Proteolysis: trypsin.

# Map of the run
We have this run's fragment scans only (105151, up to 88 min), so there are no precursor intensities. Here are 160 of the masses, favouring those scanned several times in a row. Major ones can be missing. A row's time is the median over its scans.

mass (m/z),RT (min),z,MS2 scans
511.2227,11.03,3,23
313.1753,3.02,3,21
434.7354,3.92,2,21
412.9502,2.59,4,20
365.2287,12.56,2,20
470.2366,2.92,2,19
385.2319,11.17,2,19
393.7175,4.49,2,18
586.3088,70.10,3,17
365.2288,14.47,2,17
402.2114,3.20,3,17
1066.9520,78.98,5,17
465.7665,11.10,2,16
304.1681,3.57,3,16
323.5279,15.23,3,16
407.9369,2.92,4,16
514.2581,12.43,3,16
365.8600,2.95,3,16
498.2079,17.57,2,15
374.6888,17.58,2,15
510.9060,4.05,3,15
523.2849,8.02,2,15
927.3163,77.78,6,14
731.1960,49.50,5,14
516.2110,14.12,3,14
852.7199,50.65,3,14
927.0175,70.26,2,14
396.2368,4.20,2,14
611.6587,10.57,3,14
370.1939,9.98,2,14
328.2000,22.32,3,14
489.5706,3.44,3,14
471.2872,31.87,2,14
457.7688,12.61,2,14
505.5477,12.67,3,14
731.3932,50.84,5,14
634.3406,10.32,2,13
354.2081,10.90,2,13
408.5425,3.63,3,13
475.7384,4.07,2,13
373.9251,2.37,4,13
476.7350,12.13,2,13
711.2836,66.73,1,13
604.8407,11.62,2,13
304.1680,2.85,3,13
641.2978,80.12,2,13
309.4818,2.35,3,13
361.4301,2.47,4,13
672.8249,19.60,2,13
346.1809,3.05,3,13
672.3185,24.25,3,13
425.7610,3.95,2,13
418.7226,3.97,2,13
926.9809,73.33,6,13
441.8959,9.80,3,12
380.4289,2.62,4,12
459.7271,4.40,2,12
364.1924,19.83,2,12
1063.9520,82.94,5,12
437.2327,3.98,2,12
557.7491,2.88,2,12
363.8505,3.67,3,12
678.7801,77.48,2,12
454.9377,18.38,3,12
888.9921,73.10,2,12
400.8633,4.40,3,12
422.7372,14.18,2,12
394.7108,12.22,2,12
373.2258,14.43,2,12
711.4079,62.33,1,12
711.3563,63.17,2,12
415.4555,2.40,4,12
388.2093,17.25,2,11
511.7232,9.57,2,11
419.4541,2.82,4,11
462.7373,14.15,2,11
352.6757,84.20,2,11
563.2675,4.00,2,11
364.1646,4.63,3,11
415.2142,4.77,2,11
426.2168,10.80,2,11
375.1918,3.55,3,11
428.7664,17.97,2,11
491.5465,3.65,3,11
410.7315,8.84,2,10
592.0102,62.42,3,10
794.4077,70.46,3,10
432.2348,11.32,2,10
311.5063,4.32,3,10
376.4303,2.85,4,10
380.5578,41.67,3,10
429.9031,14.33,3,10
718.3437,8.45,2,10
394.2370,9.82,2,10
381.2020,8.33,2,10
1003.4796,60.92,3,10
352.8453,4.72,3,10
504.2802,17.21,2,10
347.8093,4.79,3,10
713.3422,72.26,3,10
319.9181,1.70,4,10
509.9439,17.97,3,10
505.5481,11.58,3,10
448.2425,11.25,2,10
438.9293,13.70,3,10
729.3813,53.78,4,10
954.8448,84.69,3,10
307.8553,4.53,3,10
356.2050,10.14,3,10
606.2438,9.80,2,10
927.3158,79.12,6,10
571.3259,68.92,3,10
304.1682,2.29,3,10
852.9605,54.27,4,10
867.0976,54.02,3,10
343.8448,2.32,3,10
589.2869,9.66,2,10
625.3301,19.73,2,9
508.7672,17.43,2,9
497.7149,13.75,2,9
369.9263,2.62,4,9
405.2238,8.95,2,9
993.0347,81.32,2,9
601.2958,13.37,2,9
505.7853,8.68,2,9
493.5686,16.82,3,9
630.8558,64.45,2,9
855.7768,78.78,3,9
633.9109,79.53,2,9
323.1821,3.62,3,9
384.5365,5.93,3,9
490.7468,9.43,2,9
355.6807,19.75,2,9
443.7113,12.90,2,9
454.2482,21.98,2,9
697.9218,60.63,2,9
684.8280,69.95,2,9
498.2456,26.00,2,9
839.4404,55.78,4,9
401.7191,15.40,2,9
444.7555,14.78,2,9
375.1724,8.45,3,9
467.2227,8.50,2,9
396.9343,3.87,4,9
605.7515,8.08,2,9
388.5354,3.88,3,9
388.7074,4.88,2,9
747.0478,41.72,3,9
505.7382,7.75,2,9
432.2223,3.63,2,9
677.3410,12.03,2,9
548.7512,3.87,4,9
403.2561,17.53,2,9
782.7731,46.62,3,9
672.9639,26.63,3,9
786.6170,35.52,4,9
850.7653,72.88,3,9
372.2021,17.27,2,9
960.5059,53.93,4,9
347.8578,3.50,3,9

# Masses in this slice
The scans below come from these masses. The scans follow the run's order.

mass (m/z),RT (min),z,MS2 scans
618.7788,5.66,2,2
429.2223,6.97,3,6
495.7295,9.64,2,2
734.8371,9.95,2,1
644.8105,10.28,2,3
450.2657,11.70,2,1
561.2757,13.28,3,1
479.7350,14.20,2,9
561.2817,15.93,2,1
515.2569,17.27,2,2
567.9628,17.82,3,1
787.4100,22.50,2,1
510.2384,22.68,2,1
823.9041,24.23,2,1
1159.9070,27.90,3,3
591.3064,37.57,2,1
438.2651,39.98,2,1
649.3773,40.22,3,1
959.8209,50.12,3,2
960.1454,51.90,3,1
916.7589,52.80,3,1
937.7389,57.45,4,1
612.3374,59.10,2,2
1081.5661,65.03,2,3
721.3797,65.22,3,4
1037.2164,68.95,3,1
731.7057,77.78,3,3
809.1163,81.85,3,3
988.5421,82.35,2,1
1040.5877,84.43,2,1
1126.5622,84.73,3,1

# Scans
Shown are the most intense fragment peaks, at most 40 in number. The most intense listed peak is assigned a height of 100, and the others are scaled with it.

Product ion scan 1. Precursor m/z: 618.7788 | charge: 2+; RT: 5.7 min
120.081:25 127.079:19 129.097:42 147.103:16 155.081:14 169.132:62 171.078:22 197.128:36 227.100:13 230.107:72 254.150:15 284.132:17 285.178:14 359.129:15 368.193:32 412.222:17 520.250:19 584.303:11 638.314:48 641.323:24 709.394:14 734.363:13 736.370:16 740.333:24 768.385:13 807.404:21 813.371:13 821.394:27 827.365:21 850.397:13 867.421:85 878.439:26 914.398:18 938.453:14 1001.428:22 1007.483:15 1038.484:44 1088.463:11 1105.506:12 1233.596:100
Ions assigned:
  736.37 y7+
  807.40 y8+ +A
  878.44 y9+ +A
  1007.48 y10+ +E
Peptide matches:
1. NDEAANTAAMTK	strong, 90%
Likely co-fragmented peptide: FSSSSGYGGGSSR [z=2] - y6+ 520.25, y8+ 740.33, y9+ 827.37, y10+ 914.40, y11+ 1001.43, y12+ 1088.46

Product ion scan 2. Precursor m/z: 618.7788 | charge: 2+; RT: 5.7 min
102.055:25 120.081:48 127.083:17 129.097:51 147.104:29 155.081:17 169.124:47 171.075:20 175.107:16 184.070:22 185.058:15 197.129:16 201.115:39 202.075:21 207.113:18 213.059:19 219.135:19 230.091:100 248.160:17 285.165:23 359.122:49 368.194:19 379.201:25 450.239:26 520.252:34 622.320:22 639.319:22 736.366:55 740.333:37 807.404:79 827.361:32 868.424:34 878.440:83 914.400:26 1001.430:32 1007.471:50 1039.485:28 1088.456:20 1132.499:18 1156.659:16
The same precursor as scan 1 and at about the same time. The peaks in common include that scan's y7+, y8+ and y9+.
Ions assigned:
  248.16 y2+ +TK
  379.20 y3+ +M
  450.24 y4+ +A
  622.32 y6+ +TA
  736.37 y7+ +N
  807.40 y8+ +A
  878.44 y9+ +A
  359.12 b3+ +NDE
  102.06 imm. E
Peptide matches:
1. NDEAANTAAMTK	very strong, 99%
Likely co-fragmented peptide: FSSSSGYGGGSSR [z=2] - y8+ 740.33, y9+ 827.36, y10+ 914.40, y11+ 1001.43, y12+ 1088.46

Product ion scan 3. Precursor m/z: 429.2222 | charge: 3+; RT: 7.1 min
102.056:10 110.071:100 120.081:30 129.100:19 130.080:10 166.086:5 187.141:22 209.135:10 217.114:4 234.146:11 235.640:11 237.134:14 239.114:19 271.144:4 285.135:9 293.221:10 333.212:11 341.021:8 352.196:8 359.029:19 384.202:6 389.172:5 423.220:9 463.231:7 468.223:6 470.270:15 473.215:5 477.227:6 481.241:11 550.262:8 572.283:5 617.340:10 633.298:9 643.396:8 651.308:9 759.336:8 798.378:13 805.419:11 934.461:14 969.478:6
Ions assigned:
  234.15 y2+ +SK
  333.21 y3+ +V
  470.27 y4+ +H
  235.64 y4++
  617.34 y5+ +F
  805.42 y7+ +ST
  934.46 y8+ +E
  239.11 b2+ +HT
  352.20 b3+ +I
  481.24 b4+ +E
  477.23 b8++
  463.23 b4-H2O+
  550.26 b5-H2O+
  651.31 b6-H2O+
  798.38 b7-H2O+
  468.22 b8-H2O++
  423.22 p-H2O+++
  237.13 int HV
  285.14 int FH
  384.20 int FHV
  473.22 int STFH
  102.06 imm. E
  110.07 imm. H
  120.08 imm. F
Peptide matches:
1. HTIESTFHVSK	very strong, 99%

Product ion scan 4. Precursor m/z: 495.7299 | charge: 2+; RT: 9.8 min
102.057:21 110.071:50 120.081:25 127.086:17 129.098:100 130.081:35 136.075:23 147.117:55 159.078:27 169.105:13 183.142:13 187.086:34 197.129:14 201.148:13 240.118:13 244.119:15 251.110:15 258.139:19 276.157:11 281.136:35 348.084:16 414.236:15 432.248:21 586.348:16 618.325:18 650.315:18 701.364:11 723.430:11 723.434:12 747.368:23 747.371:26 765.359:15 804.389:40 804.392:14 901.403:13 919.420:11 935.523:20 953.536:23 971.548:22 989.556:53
Ions assigned:
  276.16 y2+ +EK
  432.25 y4+ +GV
  650.32 y5+ +W(diox)
  747.37 y6+ +P
  804.39 y7+ +G
  919.42 y8+ +D
  414.24 y4-H2O+
  901.40 y8-H2O+
  159.08 a2+
Peptide matches:
1. ADGPW(diox)GVEK	strong, 90%

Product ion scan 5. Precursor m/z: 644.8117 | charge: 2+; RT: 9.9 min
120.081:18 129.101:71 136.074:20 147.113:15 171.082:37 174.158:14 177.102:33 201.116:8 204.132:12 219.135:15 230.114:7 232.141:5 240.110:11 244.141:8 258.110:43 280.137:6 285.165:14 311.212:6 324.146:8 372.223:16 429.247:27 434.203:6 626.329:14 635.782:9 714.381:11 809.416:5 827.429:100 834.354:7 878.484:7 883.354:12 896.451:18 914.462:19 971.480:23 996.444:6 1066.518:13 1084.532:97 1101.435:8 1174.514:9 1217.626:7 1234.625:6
Ions assigned: nothing assigned
Peptide matches: unidentified

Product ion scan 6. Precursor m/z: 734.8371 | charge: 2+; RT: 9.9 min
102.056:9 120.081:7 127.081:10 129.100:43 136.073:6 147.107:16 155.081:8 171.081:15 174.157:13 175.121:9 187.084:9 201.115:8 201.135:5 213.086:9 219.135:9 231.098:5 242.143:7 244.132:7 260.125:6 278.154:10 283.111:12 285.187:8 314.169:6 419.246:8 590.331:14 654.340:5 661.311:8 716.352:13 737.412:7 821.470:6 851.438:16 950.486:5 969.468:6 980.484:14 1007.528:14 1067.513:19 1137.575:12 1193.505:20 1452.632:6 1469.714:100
Ions assigned:
  175.12 y1+ +R
  590.33 y6+
  851.44 y8+ +NF
  980.48 y9+ +E
  1067.51 y10+ +S
  1193.51 b12+
  661.31 y13-H2O++
  102.06 a1+
  244.13 int GSV
  120.08 imm. F
Peptide matches:
1. EGNTSENFGSVATR	strong, 90%

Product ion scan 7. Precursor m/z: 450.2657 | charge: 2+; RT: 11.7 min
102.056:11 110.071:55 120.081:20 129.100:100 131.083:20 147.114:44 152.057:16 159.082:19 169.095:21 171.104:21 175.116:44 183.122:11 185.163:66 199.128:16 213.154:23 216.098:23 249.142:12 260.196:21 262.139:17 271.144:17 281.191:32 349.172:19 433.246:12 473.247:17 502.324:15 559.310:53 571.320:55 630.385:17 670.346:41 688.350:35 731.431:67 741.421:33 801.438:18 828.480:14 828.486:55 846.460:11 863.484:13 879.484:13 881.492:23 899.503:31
Ions assigned:
  147.11 y1+ +K
  260.20 y2+ +I
  502.32 y4+ +LE
  630.39 y5+ +Q
  731.43 y6+ +T
  828.48 y7+ +P
  169.10 b2+ +AP
  102.06 imm. E
Peptide matches:
1. APTQLEIK	very strong, 99%

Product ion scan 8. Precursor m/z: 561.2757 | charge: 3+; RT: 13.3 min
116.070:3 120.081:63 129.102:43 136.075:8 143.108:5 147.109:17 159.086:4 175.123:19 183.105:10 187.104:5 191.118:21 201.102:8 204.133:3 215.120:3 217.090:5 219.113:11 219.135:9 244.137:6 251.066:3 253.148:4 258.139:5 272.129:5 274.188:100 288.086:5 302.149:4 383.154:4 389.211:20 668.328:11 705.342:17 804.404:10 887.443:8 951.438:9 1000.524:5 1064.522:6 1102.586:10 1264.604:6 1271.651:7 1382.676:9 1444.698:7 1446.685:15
Ions assigned:
  705.34 y6+
  804.40 y7+ +V
  951.44 y8+ +M(ox)
  1064.52 y9+ +L
  1264.60 y11+ +EA
  668.33 y12++ +A
  219.11 b2+ +FA
  129.10 y1-H2O+
  887.44 y8-CH4SO+
  1000.52 y9-CH4SO+
  1271.65 y12-CH4SO+
  1446.69 y13-NH3+
  201.10 b2-H2O+
  191.12 a2+
  120.08 imm. F
Peptide matches:
1. FAQAEALM(ox)VGKDEEK	very strong, 99%

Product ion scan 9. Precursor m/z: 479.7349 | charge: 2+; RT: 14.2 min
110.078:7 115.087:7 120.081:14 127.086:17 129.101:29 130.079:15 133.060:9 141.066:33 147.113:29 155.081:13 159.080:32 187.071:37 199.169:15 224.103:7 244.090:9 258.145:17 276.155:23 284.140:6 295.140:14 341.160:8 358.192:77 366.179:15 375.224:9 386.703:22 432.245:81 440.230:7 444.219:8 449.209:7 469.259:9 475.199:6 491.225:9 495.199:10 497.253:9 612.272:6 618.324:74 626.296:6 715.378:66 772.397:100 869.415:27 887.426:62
Against scan 4, this peptide measures about 31.99 Da lighter. Shared peaks include that scan's y2+ and y4+. Moved by the same mass: scan 4's y5+ to 618.32, y6+ to 715.38, y7+ to 772.40, y8+ to 887.43.
Ions assigned:
  147.11 y1+ +K
  276.16 y2+ +E
  375.22 y3+ +V
  432.25 y4+ +G
  618.32 y5+ +W
  715.38 y6+ +P
  358.19 y6++
  772.40 y7+ +G
  386.70 y7++
  887.43 y8+ +D
  444.22 y8++
  187.07 b2+ +AD
  244.09 b3+ +G
  129.10 y1-H2O+
  258.15 y2-H2O+
  869.42 y8-H2O+
  127.09 int GP-CO
  155.08 int GP
  284.14 int PW
  341.16 int GPW
  440.23 int PWGV
Peptide matches:
1. ADGPWGVEK	very strong, 99%

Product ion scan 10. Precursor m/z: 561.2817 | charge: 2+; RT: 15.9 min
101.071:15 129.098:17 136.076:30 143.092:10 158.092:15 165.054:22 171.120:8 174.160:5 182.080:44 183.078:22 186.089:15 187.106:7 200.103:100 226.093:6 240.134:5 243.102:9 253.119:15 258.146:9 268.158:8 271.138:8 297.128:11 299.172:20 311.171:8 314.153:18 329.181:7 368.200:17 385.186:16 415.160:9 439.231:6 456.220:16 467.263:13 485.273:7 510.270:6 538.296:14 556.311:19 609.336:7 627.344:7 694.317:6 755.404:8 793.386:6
Ions assigned:
  182.08 y1+ +Y
  253.12 y2+ +A
  200.10 b2+ +AQ
  299.17 b3+ +V
  485.27 b5+ +SV
  556.31 b6+ +A
  627.34 b7+ +A
  755.40 b8+ +Q
  183.08 b2-NH3+
  467.26 b5-H2O+
  538.30 b6-H2O+
  609.34 b7-H2O+
  158.09 int NA-CO
  186.09 int NA
  187.11 int VS
  240.13 int SVA-H2O
  258.15 int SVA
  271.14 int AAQ
  329.18 int SVAA
  385.19 int AAQN
  101.07 imm. Q
  136.08 imm. Y
Peptide matches:
1. AQVSVAAQNAY	very strong, 99%

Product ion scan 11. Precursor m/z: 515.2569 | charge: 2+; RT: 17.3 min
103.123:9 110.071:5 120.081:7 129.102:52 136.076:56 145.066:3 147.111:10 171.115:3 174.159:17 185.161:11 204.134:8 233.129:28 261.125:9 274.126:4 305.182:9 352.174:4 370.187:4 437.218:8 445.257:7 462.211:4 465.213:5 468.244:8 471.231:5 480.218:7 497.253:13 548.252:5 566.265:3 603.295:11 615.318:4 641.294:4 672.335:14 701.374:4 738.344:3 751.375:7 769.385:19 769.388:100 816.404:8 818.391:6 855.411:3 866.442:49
Ions assigned:
  147.11 y1+ +K
  204.13 y2+ +G
  305.18 y3+ +T
  468.24 y4+ +Y
  615.32 y5+ +F
  672.34 y6+ +G
  769.39 y7+ +P
  866.44 y8+ +P
  261.13 b2+ +YP
  129.10 y1-H2O+
  751.38 y7-H2O+
  233.13 a2+
  465.21 int PGFY
  566.27 int PGFYT
  120.08 imm. F
  136.08 imm. Y
Peptide matches:
1. YPPGFYTGK	very strong, 99%

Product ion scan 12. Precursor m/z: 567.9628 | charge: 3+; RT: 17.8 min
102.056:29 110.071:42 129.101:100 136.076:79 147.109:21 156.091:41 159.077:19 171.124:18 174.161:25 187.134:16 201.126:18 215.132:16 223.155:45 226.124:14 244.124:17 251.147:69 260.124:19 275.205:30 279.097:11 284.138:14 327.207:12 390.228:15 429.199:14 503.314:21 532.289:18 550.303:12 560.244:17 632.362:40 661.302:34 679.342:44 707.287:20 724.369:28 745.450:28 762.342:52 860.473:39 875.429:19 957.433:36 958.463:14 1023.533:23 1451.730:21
Ions assigned:
  275.21 y2+ +KK
  390.23 y3+ +D
  503.31 y4+ +I
  632.36 y5+ +E
  745.45 y6+ +I
  860.47 y7+ +D
  1023.53 y8+ +Y
  1451.73 y12+
  251.15 b2+ +HL
  550.30 b5+ +PTT
  679.34 b6+ +E
  957.43 b8+ +YD
  129.10 y1-H2O+
  532.29 b5-H2O+
  223.16 a2+
  279.10 int YD
  429.20 int PTTE
  707.29 int PTTEYD
  102.06 imm. E
  110.07 imm. H
  136.08 imm. Y
Peptide matches:
1. HLPTTEYDIEIDKK	very strong, 99%

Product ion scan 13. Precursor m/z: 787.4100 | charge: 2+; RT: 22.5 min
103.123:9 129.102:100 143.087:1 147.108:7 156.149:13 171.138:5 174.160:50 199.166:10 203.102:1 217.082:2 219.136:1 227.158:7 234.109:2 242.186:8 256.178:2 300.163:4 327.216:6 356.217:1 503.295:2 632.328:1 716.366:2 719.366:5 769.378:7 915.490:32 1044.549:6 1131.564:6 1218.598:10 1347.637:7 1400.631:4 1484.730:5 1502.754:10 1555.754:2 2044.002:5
Ions assigned:
  503.30 y4+
  632.33 y5+ +E
  719.37 y6+ +S
  915.49 y8+ +PV
  1131.56 y10+ +SE
  1218.60 y11+ +S
  1347.64 y12+ +E
  356.22 b3+ +LLE
Peptide matches:
1. LLESSEPVSESLQR	very strong, 99%

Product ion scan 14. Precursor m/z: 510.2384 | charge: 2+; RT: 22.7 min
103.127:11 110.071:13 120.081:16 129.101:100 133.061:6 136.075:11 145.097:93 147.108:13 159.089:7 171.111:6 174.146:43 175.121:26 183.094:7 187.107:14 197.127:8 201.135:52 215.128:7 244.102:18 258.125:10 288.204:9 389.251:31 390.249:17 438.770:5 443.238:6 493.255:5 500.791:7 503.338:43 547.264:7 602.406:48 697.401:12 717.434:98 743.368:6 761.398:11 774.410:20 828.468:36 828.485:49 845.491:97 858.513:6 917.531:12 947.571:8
Ions assigned:
  175.12 y1+ +R
  443.24 y4+ +GNP
  743.37 y6+ +NW
  120.08 imm. F
Peptide matches:
1. EFNWGNPR	weak, 50%

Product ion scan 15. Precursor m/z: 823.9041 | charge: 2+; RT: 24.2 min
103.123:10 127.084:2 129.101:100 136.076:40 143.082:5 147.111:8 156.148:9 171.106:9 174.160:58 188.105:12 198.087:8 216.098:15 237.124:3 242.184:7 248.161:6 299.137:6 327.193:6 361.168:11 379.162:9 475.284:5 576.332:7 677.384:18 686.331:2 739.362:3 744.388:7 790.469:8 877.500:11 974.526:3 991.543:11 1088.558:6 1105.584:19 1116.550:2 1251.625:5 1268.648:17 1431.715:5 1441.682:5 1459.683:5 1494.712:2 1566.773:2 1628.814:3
Ions assigned:
  147.11 y1+ +K
  248.16 y2+ +T
  475.28 y4+ +NL
  576.33 y5+ +T
  677.38 y6+ +T
  790.47 y7+ +I
  877.50 y8+ +S
  991.54 y9+ +N
  1105.58 y10+ +N
  1268.65 y11+ +Y
  1431.72 y12+ +Y
  216.10 b2+ +NT
  379.16 b3+ +Y
  129.10 y1-H2O+
  974.53 y9-NH3+
  1088.56 y10-NH3+
  1251.63 y11-NH3+
  198.09 b2-H2O+
  188.11 a2+
  136.08 imm. Y
Peptide matches:
1. NTYYNNSITTNLTK	very strong, 99%

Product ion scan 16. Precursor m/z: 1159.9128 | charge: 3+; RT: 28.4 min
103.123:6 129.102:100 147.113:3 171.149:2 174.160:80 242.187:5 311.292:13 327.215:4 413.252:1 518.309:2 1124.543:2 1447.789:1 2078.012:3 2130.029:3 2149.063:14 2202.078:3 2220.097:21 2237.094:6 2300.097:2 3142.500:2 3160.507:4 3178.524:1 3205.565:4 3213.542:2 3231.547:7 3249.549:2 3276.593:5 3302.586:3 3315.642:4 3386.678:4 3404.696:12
Ions assigned: nothing assigned
Peptide matches: unidentified

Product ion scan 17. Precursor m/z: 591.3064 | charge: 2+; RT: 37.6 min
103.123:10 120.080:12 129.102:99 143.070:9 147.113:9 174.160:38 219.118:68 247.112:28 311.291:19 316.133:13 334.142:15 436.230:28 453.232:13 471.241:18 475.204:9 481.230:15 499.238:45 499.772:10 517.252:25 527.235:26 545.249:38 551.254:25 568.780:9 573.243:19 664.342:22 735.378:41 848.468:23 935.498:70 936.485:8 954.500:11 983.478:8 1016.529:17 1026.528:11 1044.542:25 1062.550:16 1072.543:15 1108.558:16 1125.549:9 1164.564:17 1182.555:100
Ions assigned:
  436.23 y4+
  551.25 y5+ +N(deam)
  664.34 y6+ +I
  735.38 y7+ +A
  848.47 y8+ +I
  935.50 y9+ +S
  247.11 b2+ +M(ox)V
  334.14 b3+ +S
  316.13 b3-H2O+
  219.12 a2+
  120.08 imm. F
Peptide matches:
1. M(ox)VSIAIN(deam)GFGR	strong, 90%

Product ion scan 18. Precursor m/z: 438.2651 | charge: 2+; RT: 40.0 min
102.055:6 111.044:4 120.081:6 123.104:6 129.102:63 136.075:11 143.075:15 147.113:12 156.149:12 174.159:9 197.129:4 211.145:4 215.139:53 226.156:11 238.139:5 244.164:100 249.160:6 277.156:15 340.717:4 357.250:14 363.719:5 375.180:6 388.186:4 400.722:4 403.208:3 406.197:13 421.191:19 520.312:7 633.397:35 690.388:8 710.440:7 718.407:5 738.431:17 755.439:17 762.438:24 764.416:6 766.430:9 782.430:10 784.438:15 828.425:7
Ions assigned:
  147.11 y1+ +K
  244.16 y2+ +P
  357.25 y3+ +L
  520.31 y4+ +Y
  633.40 y5+ +L
  762.44 y6+ +E
  129.10 y1-H2O+
  226.16 y2-H2O+
  215.14 a2+
  211.15 int LP
  249.16 int LY-CO
  277.16 int LY
  388.19 int ELY-H2O
  406.20 int ELY
  102.06 imm. E
  136.08 imm. Y
Peptide matches:
1. LELYLPK	very strong, 98%

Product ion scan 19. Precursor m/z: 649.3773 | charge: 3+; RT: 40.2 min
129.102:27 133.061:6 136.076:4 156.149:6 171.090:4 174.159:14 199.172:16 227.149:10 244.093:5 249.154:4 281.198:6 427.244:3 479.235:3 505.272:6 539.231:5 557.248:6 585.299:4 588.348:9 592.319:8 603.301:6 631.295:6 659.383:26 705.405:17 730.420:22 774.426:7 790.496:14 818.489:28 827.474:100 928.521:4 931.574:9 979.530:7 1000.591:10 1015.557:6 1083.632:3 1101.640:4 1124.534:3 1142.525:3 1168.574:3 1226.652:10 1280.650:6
Ions assigned:
  588.35 y5+
  659.38 y6+ +A
  730.42 y7+ +A
  827.47 y8+ +P
  928.52 y9+ +T
  1015.56 y10+ +S
  705.41 b7+
  818.49 b8+ +I
  931.57 b9+ +L
  1000.59 b10-H2O+
  1101.64 b11-H2O+
  790.50 a8+
Peptide matches:
1. LIIGHNGILSTPAASNVIR	strong, 90%

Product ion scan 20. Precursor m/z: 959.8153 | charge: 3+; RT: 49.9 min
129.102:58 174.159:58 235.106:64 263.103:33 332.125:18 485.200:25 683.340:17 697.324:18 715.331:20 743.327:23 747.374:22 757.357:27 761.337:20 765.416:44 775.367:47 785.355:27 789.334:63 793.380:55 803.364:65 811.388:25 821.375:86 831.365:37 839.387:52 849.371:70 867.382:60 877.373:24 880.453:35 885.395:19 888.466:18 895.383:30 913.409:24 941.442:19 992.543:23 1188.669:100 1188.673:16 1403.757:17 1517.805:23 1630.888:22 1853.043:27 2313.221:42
Ions assigned:
  765.42 y6+
  992.54 y8+ +LN
  1188.67 y10+ +PV
  1403.76 y12+ +SQ
  1517.81 y13+ +N
  1630.89 y14+ +L
  2313.22 y21+
  263.10 b2+ +DF
  129.10 y1-H2O+
  332.13 b3-H2O+
  235.11 a2+
  485.20 int PNSAD
Peptide matches:
1. DFSTNPNSADVVLNSQPVLNYDALRK	strong, 90%

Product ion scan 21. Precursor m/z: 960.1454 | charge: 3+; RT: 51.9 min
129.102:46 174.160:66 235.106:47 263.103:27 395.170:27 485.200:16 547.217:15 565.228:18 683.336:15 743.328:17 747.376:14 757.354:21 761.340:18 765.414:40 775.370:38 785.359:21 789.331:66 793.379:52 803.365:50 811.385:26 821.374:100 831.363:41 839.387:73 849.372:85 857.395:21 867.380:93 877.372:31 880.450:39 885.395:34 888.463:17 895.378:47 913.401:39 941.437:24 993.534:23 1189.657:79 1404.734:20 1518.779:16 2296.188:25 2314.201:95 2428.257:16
Against scan 20, the neutral mass is about 0.99 Da heavier. Shared peaks include that scan's b2+ and y6+. Shifted by that mass: that scan's y8+ to 993.53, y10+ to 1189.66, y12+ to 1404.73, y13+ to 1518.78, y21+ to 2314.20.
Ions assigned:
  765.41 y6+
  880.45 y7+ +N(deam)
  993.53 y8+ +L
  1189.66 y10+ +PV
  1404.73 y12+ +SQ
  1518.78 y13+ +N
  2314.20 y21+
  2428.26 y22+ +N
  263.10 b2+ +DF
  565.23 b5+ +STN
  129.10 y1-H2O+
  2296.19 y21-H2O+
  547.22 b5-H2O+
  235.11 a2+
  485.20 int PNSAD
Peptide matches:
1. DFSTNPNSADVVLNSQPVLN(deam)YDALRK	strong, 90%

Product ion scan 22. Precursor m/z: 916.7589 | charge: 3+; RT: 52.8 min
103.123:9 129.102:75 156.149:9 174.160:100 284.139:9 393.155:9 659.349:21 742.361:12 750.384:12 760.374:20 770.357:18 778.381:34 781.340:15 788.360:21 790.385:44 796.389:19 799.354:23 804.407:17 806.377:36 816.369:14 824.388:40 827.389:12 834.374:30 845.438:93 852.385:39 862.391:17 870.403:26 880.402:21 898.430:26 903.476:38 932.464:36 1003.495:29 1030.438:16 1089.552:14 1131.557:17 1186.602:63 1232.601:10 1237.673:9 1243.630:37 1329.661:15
Ions assigned:
  804.41 y7+
  932.46 y9+ +GA
  1003.50 y10+ +A
  1131.56 y11+ +Q
  1232.60 y12+ +T
  1329.66 y13+ +P
Peptide matches:
1. QSEEEN(deam)WISVTNPTQAGACGNILER isolated at M+1	weak, 55%
2. QSEEENWISVTN(deam)PTQAGACGNILER isolated at M+1	very weak, 30%

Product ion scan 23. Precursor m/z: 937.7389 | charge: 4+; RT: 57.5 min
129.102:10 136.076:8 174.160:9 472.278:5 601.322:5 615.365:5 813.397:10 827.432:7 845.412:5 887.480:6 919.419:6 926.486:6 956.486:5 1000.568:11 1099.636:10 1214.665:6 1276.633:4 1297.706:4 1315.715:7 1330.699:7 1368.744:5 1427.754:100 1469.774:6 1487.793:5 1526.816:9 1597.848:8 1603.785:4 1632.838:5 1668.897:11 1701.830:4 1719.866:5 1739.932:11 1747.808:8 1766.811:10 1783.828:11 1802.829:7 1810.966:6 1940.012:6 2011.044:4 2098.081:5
Ions assigned:
  472.28 y4+
  601.32 y5+ +E
  813.40 y7+ +PD
  926.49 y8+ +L
  1330.70 y12+
  1427.75 y13+ +P
  1526.82 y14+ +V
  1597.85 y15+ +A
  1668.90 y16+ +A
  1739.93 y17+ +A
  1810.97 y18+ +A
  1940.01 y19+ +E
  2011.04 y20+ +A
  2098.08 y21+ +S
  887.48 b8+
  1000.57 b9+ +L
  1099.64 b10+ +V
  1214.67 b11+ +D
  1315.72 b12+ +T
  1487.79 b14+ +AT
  129.10 y1-H2O+
  1297.71 b12-H2O+
  1368.74 b13-H2O+
  1469.77 b14-H2O+
  1632.84 b15-H2O+
  1719.87 b16-H2O+
  615.37 int PPAHVL
  136.08 imm. Y
Peptide matches:
1. KIDLTNTTLVDTATYSAEAAAAVPPAHVLPDEPIDK	very strong, 99%

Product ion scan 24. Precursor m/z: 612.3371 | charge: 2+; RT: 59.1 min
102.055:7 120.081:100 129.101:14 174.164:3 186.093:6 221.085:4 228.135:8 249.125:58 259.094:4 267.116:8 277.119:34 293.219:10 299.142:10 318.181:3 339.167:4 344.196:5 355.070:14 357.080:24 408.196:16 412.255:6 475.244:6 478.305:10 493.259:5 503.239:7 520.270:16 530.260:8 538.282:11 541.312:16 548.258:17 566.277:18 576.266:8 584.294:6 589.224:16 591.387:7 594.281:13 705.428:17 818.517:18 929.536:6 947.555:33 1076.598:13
Ions assigned:
  478.31 y4+
  591.39 y5+ +L
  705.43 y6+ +N
  818.52 y7+ +L
  947.56 y8+ +E
  1076.60 y9+ +E
  277.12 b2+ +FE
  129.10 y1-H2O+
  929.54 y8-H2O+
  249.13 a2+
  228.14 int LN
  259.09 int EE
  412.26 int LNLA
  102.06 imm. E
  120.08 imm. F
Peptide matches:
1. FEELNLALFK	very strong, 99%

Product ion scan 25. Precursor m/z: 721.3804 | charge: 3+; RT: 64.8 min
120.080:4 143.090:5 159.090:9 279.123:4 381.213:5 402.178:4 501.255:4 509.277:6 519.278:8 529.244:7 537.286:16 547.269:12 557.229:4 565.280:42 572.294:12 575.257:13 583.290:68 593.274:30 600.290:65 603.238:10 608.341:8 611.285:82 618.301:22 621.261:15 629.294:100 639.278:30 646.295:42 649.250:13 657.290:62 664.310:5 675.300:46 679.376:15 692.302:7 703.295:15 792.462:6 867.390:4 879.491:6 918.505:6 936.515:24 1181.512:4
Ions assigned:
  381.21 y3+ +YAK
  509.28 y4+ +Q
  608.34 y5+ +V
  679.38 y6+ +A
  792.46 y7+ +L
  879.49 y8+ +S
  936.52 y9+ +G
  529.24 b5+
  918.51 y9-H2O+
  159.09 imm. W
Peptide matches:
1. AGDWVAISGAAGGLGSLAVQYAK	strong, 90%

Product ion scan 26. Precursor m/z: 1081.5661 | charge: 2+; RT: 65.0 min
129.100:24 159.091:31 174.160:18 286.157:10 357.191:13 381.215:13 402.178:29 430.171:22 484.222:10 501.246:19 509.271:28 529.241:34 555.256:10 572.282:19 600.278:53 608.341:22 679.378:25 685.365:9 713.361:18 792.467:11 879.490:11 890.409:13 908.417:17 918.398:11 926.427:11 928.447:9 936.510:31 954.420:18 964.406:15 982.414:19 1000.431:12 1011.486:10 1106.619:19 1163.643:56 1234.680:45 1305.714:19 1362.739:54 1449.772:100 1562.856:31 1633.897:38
The same neutral mass as scan 25, at another charge and at about the same time. Recurring here: scan 25's b5+, y3+, y4+, y5+, y6+, y7+, y8+ and y9+.
Ions assigned:
  381.22 y3+ +YAK
  509.27 y4+ +Q
  608.34 y5+ +V
  679.38 y6+ +A
  792.47 y7+ +L
  879.49 y8+ +S
  936.51 y9+ +G
  1106.62 y11+ +GL
  1163.64 y12+ +G
  1234.68 y13+ +A
  1305.71 y14+ +A
  1362.74 y15+ +G
  1449.77 y16+ +S
  1562.86 y17+ +I
  1633.90 y18+ +A
  430.17 b4+
  529.24 b5+ +V
  600.28 b6+ +A
  713.36 b7+ +I
  928.45 b10+ +SGA
  402.18 a4+
  501.25 a5+
  572.28 a6+
  685.37 a7+
  286.16 int WV
  357.19 int WVA
  159.09 imm. W
Peptide matches:
1. AGDWVAISGAAGGLGSLAVQYAK	very strong, 99%

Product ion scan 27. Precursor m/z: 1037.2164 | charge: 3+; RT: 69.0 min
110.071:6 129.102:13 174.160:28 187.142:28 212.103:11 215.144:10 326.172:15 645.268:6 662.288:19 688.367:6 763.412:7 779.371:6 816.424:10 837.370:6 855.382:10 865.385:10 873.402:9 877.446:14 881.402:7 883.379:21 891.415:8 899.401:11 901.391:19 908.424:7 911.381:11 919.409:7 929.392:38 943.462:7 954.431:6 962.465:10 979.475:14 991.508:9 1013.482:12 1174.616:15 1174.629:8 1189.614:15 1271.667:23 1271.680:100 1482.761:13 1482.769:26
Ions assigned:
  763.41 y7+
  877.45 y8+ +N
  1174.62 y11+ +PTV
  1271.68 y12+ +P
  1482.77 y14+ +PN
  688.37 b6+
  816.42 b7+ +Q
  979.48 b8+ +Y
  1189.61 b10+ +PI
  962.47 b8-NH3+
  326.17 int PID
Peptide matches:
1. PIYTNVQYPIPIDIPNPPTVNPTGVYAR	strong, 90%

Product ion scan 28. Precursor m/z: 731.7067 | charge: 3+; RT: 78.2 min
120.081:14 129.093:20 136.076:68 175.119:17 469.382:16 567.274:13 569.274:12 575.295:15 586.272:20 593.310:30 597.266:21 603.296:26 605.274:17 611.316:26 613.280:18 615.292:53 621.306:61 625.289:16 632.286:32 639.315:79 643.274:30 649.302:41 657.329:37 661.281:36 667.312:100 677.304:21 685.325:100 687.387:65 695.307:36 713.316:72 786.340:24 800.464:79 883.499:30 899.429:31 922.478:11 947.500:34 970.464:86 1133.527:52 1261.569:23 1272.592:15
Ions assigned:
  175.12 y1+ +R
  687.39 y6+
  800.46 y7+ +L
  947.50 y8+ +M(ox)
  586.27 b5+
  786.34 b7+ +EA
  899.43 b8+ +L
  970.46 b9+ +A
  1133.53 b10+ +Y
  567.27 b10++
  883.50 y8-CH4SO+
  120.08 imm. F
  136.08 imm. Y
Peptide matches:
1. SFVDHEALAYLM(ox)LANDLVR	very strong, 99%

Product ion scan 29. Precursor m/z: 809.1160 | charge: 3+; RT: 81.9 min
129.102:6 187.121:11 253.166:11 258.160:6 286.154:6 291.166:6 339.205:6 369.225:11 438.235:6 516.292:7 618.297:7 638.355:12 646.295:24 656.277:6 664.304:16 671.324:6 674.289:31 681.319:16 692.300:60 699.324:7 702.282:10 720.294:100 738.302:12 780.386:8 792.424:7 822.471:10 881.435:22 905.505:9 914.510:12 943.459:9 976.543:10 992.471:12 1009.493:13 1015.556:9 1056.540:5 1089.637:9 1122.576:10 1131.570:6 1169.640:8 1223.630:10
Ions assigned:
  291.17 y3+ +SGK
  438.24 y4+ +F
  681.32 y6+ +DQ
  780.39 y7+ +V
  881.44 y8+ +T
  1009.49 y9+ +Q
  1122.58 y10+ +L
  1223.63 y11+ +T
  822.47 b8+
  976.54 b10+ +PG
  1089.64 b11+ +L
  129.10 y1-H2O+
  992.47 y9-NH3+
  339.21 int PLQ
Peptide matches:
1. LAPLQGLEPGLITLQTVDQFSGK	very strong, 99%

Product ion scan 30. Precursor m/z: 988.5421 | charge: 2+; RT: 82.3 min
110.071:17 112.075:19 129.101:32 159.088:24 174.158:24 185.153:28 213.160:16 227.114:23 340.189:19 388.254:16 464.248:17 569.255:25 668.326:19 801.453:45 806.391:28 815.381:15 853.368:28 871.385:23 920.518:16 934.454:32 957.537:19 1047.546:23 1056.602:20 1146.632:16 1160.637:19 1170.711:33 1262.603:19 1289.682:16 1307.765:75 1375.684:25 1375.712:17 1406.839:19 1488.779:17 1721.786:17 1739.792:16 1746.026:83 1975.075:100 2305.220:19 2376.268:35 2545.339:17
Ions assigned:
  388.25 y3+ +QIK
  1170.71 y10+
  1307.77 y11+ +H
  1406.84 y12+ +V
  1746.03 y15+ +PEL
  569.26 b5+
  668.33 b6+ +V
  1262.60 b11+
  1375.68 b12+ +L
  1488.78 b13+ +L
  129.10 y1-H2O+
  340.19 int PEL
  110.07 imm. H
Peptide matches:
1. NDPELVHSIEQLLVQIK isolated at M+1	strong, 90%

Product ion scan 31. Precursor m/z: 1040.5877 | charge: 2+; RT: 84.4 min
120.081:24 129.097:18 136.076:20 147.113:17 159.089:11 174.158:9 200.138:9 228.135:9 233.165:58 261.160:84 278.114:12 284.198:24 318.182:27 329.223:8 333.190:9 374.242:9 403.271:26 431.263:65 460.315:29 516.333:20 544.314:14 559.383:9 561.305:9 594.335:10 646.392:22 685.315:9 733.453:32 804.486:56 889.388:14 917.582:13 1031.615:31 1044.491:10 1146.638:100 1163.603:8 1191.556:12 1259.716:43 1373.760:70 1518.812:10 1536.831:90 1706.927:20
Ions assigned:
  147.11 y1+ +K
  460.32 y4+ +SII
  559.38 y5+ +V
  733.45 y7+ +SS
  804.49 y8+ +A
  917.58 y9+ +I
  1031.62 y10+ +N
  1146.64 y11+ +D
  1259.72 y12+ +I
  1373.76 y13+ +N
  1536.83 y14+ +Y
  1706.93 y16+ +GI
  261.16 b2+ +IF
  374.24 b3+ +I
  431.26 b4+ +G
  1163.60 b10+
  1518.81 y14-H2O+
  233.17 a2+
  403.27 a4+
  200.14 int NI-CO
  228.14 int NI
  278.11 int YN
  284.20 int IGI
  318.18 int FIG
  120.08 imm. F
  136.08 imm. Y
Peptide matches:
1. IFIGIYNIDNIASSVSIIK	very strong, 99%

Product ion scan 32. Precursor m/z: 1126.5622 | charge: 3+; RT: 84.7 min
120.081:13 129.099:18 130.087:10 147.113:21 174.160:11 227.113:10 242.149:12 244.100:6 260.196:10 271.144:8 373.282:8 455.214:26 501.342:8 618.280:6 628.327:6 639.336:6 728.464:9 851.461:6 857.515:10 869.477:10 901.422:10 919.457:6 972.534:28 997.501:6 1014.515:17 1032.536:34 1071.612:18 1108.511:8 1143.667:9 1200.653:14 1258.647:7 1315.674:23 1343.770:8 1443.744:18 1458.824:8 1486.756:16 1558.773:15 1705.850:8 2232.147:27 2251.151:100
Ions assigned:
  147.11 y1+ +K
  260.20 y2+ +I
  373.28 y3+ +L
  501.34 y4+ +Q
  728.46 y6+ +NL
  857.52 y7+ +E
  972.53 y8+ +D
  1071.61 y9+ +V
  1200.65 y10+ +E
  1315.67 y11+ +D
  1443.74 y13+ +GA
  1558.77 y14+ +D
  1705.85 y15+ +F
  242.15 b2+ +LQ
  869.48 b8+
  1032.54 b9+ +Y
  1258.65 b11+ +PE
  1486.76 b13+ +ID
  130.09 y1-NH3+
  851.46 b8-H2O+
  1014.52 b9-H2O+
  455.21 int PEID
  639.34 int PEIDIA
  120.08 imm. F
Peptide matches:
1. LQLGSIEQYPEIDIAFDGADEVDENLQLIK isolated at M+2	very strong, 99%

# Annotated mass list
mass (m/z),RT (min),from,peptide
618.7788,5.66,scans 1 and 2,NDEAANTAAMTK
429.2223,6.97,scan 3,HTIESTFHVSK
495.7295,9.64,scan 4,ADGPW(diox)GVEK
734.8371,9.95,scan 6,EGNTSENFGSVATR
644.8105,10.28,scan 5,unknown
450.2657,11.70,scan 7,APTQLEIK
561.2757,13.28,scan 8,FAQAEALM(ox)VGKDEEK
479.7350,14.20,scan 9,ADGPWGVEK
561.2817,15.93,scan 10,AQVSVAAQNAY
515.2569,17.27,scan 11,YPPGFYTGK
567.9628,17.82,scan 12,HLPTTEYDIEIDKK
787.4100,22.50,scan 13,LLESSEPVSESLQR
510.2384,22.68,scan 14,EFNWGNPR (only a guess)
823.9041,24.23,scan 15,NTYYNNSITTNLTK
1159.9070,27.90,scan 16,unknown
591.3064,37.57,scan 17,M(ox)VSIAIN(deam)GFGR
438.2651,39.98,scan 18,LELYLPK
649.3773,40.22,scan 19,LIIGHNGILSTPAASNVIR
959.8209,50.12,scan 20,DFSTNPNSADVVLNSQPVLNYDALRK
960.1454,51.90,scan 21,DFSTNPNSADVVLNSQPVLN(deam)YDALRK
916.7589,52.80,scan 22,QSEEEN(deam)WISVTNPTQAGACGNILER isolated at M+1 (uncertain)
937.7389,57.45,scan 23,KIDLTNTTLVDTATYSAEAAAAVPPAHVLPDEPIDK
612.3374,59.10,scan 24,FEELNLALFK
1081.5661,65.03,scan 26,AGDWVAISGAAGGLGSLAVQYAK
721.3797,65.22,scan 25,AGDWVAISGAAGGLGSLAVQYAK
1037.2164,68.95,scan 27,PIYTNVQYPIPIDIPNPPTVNPTGVYAR
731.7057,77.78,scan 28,SFVDHEALAYLM(ox)LANDLVR
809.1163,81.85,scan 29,LAPLQGLEPGLITLQTVDQFSGK
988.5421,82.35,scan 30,NDPELVHSIEQLLVQIK isolated at M+1
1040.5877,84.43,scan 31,IFIGIYNIDNIASSVSIIK
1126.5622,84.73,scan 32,LQLGSIEQYPEIDIAFDGADEVDENLQLIK isolated at M+2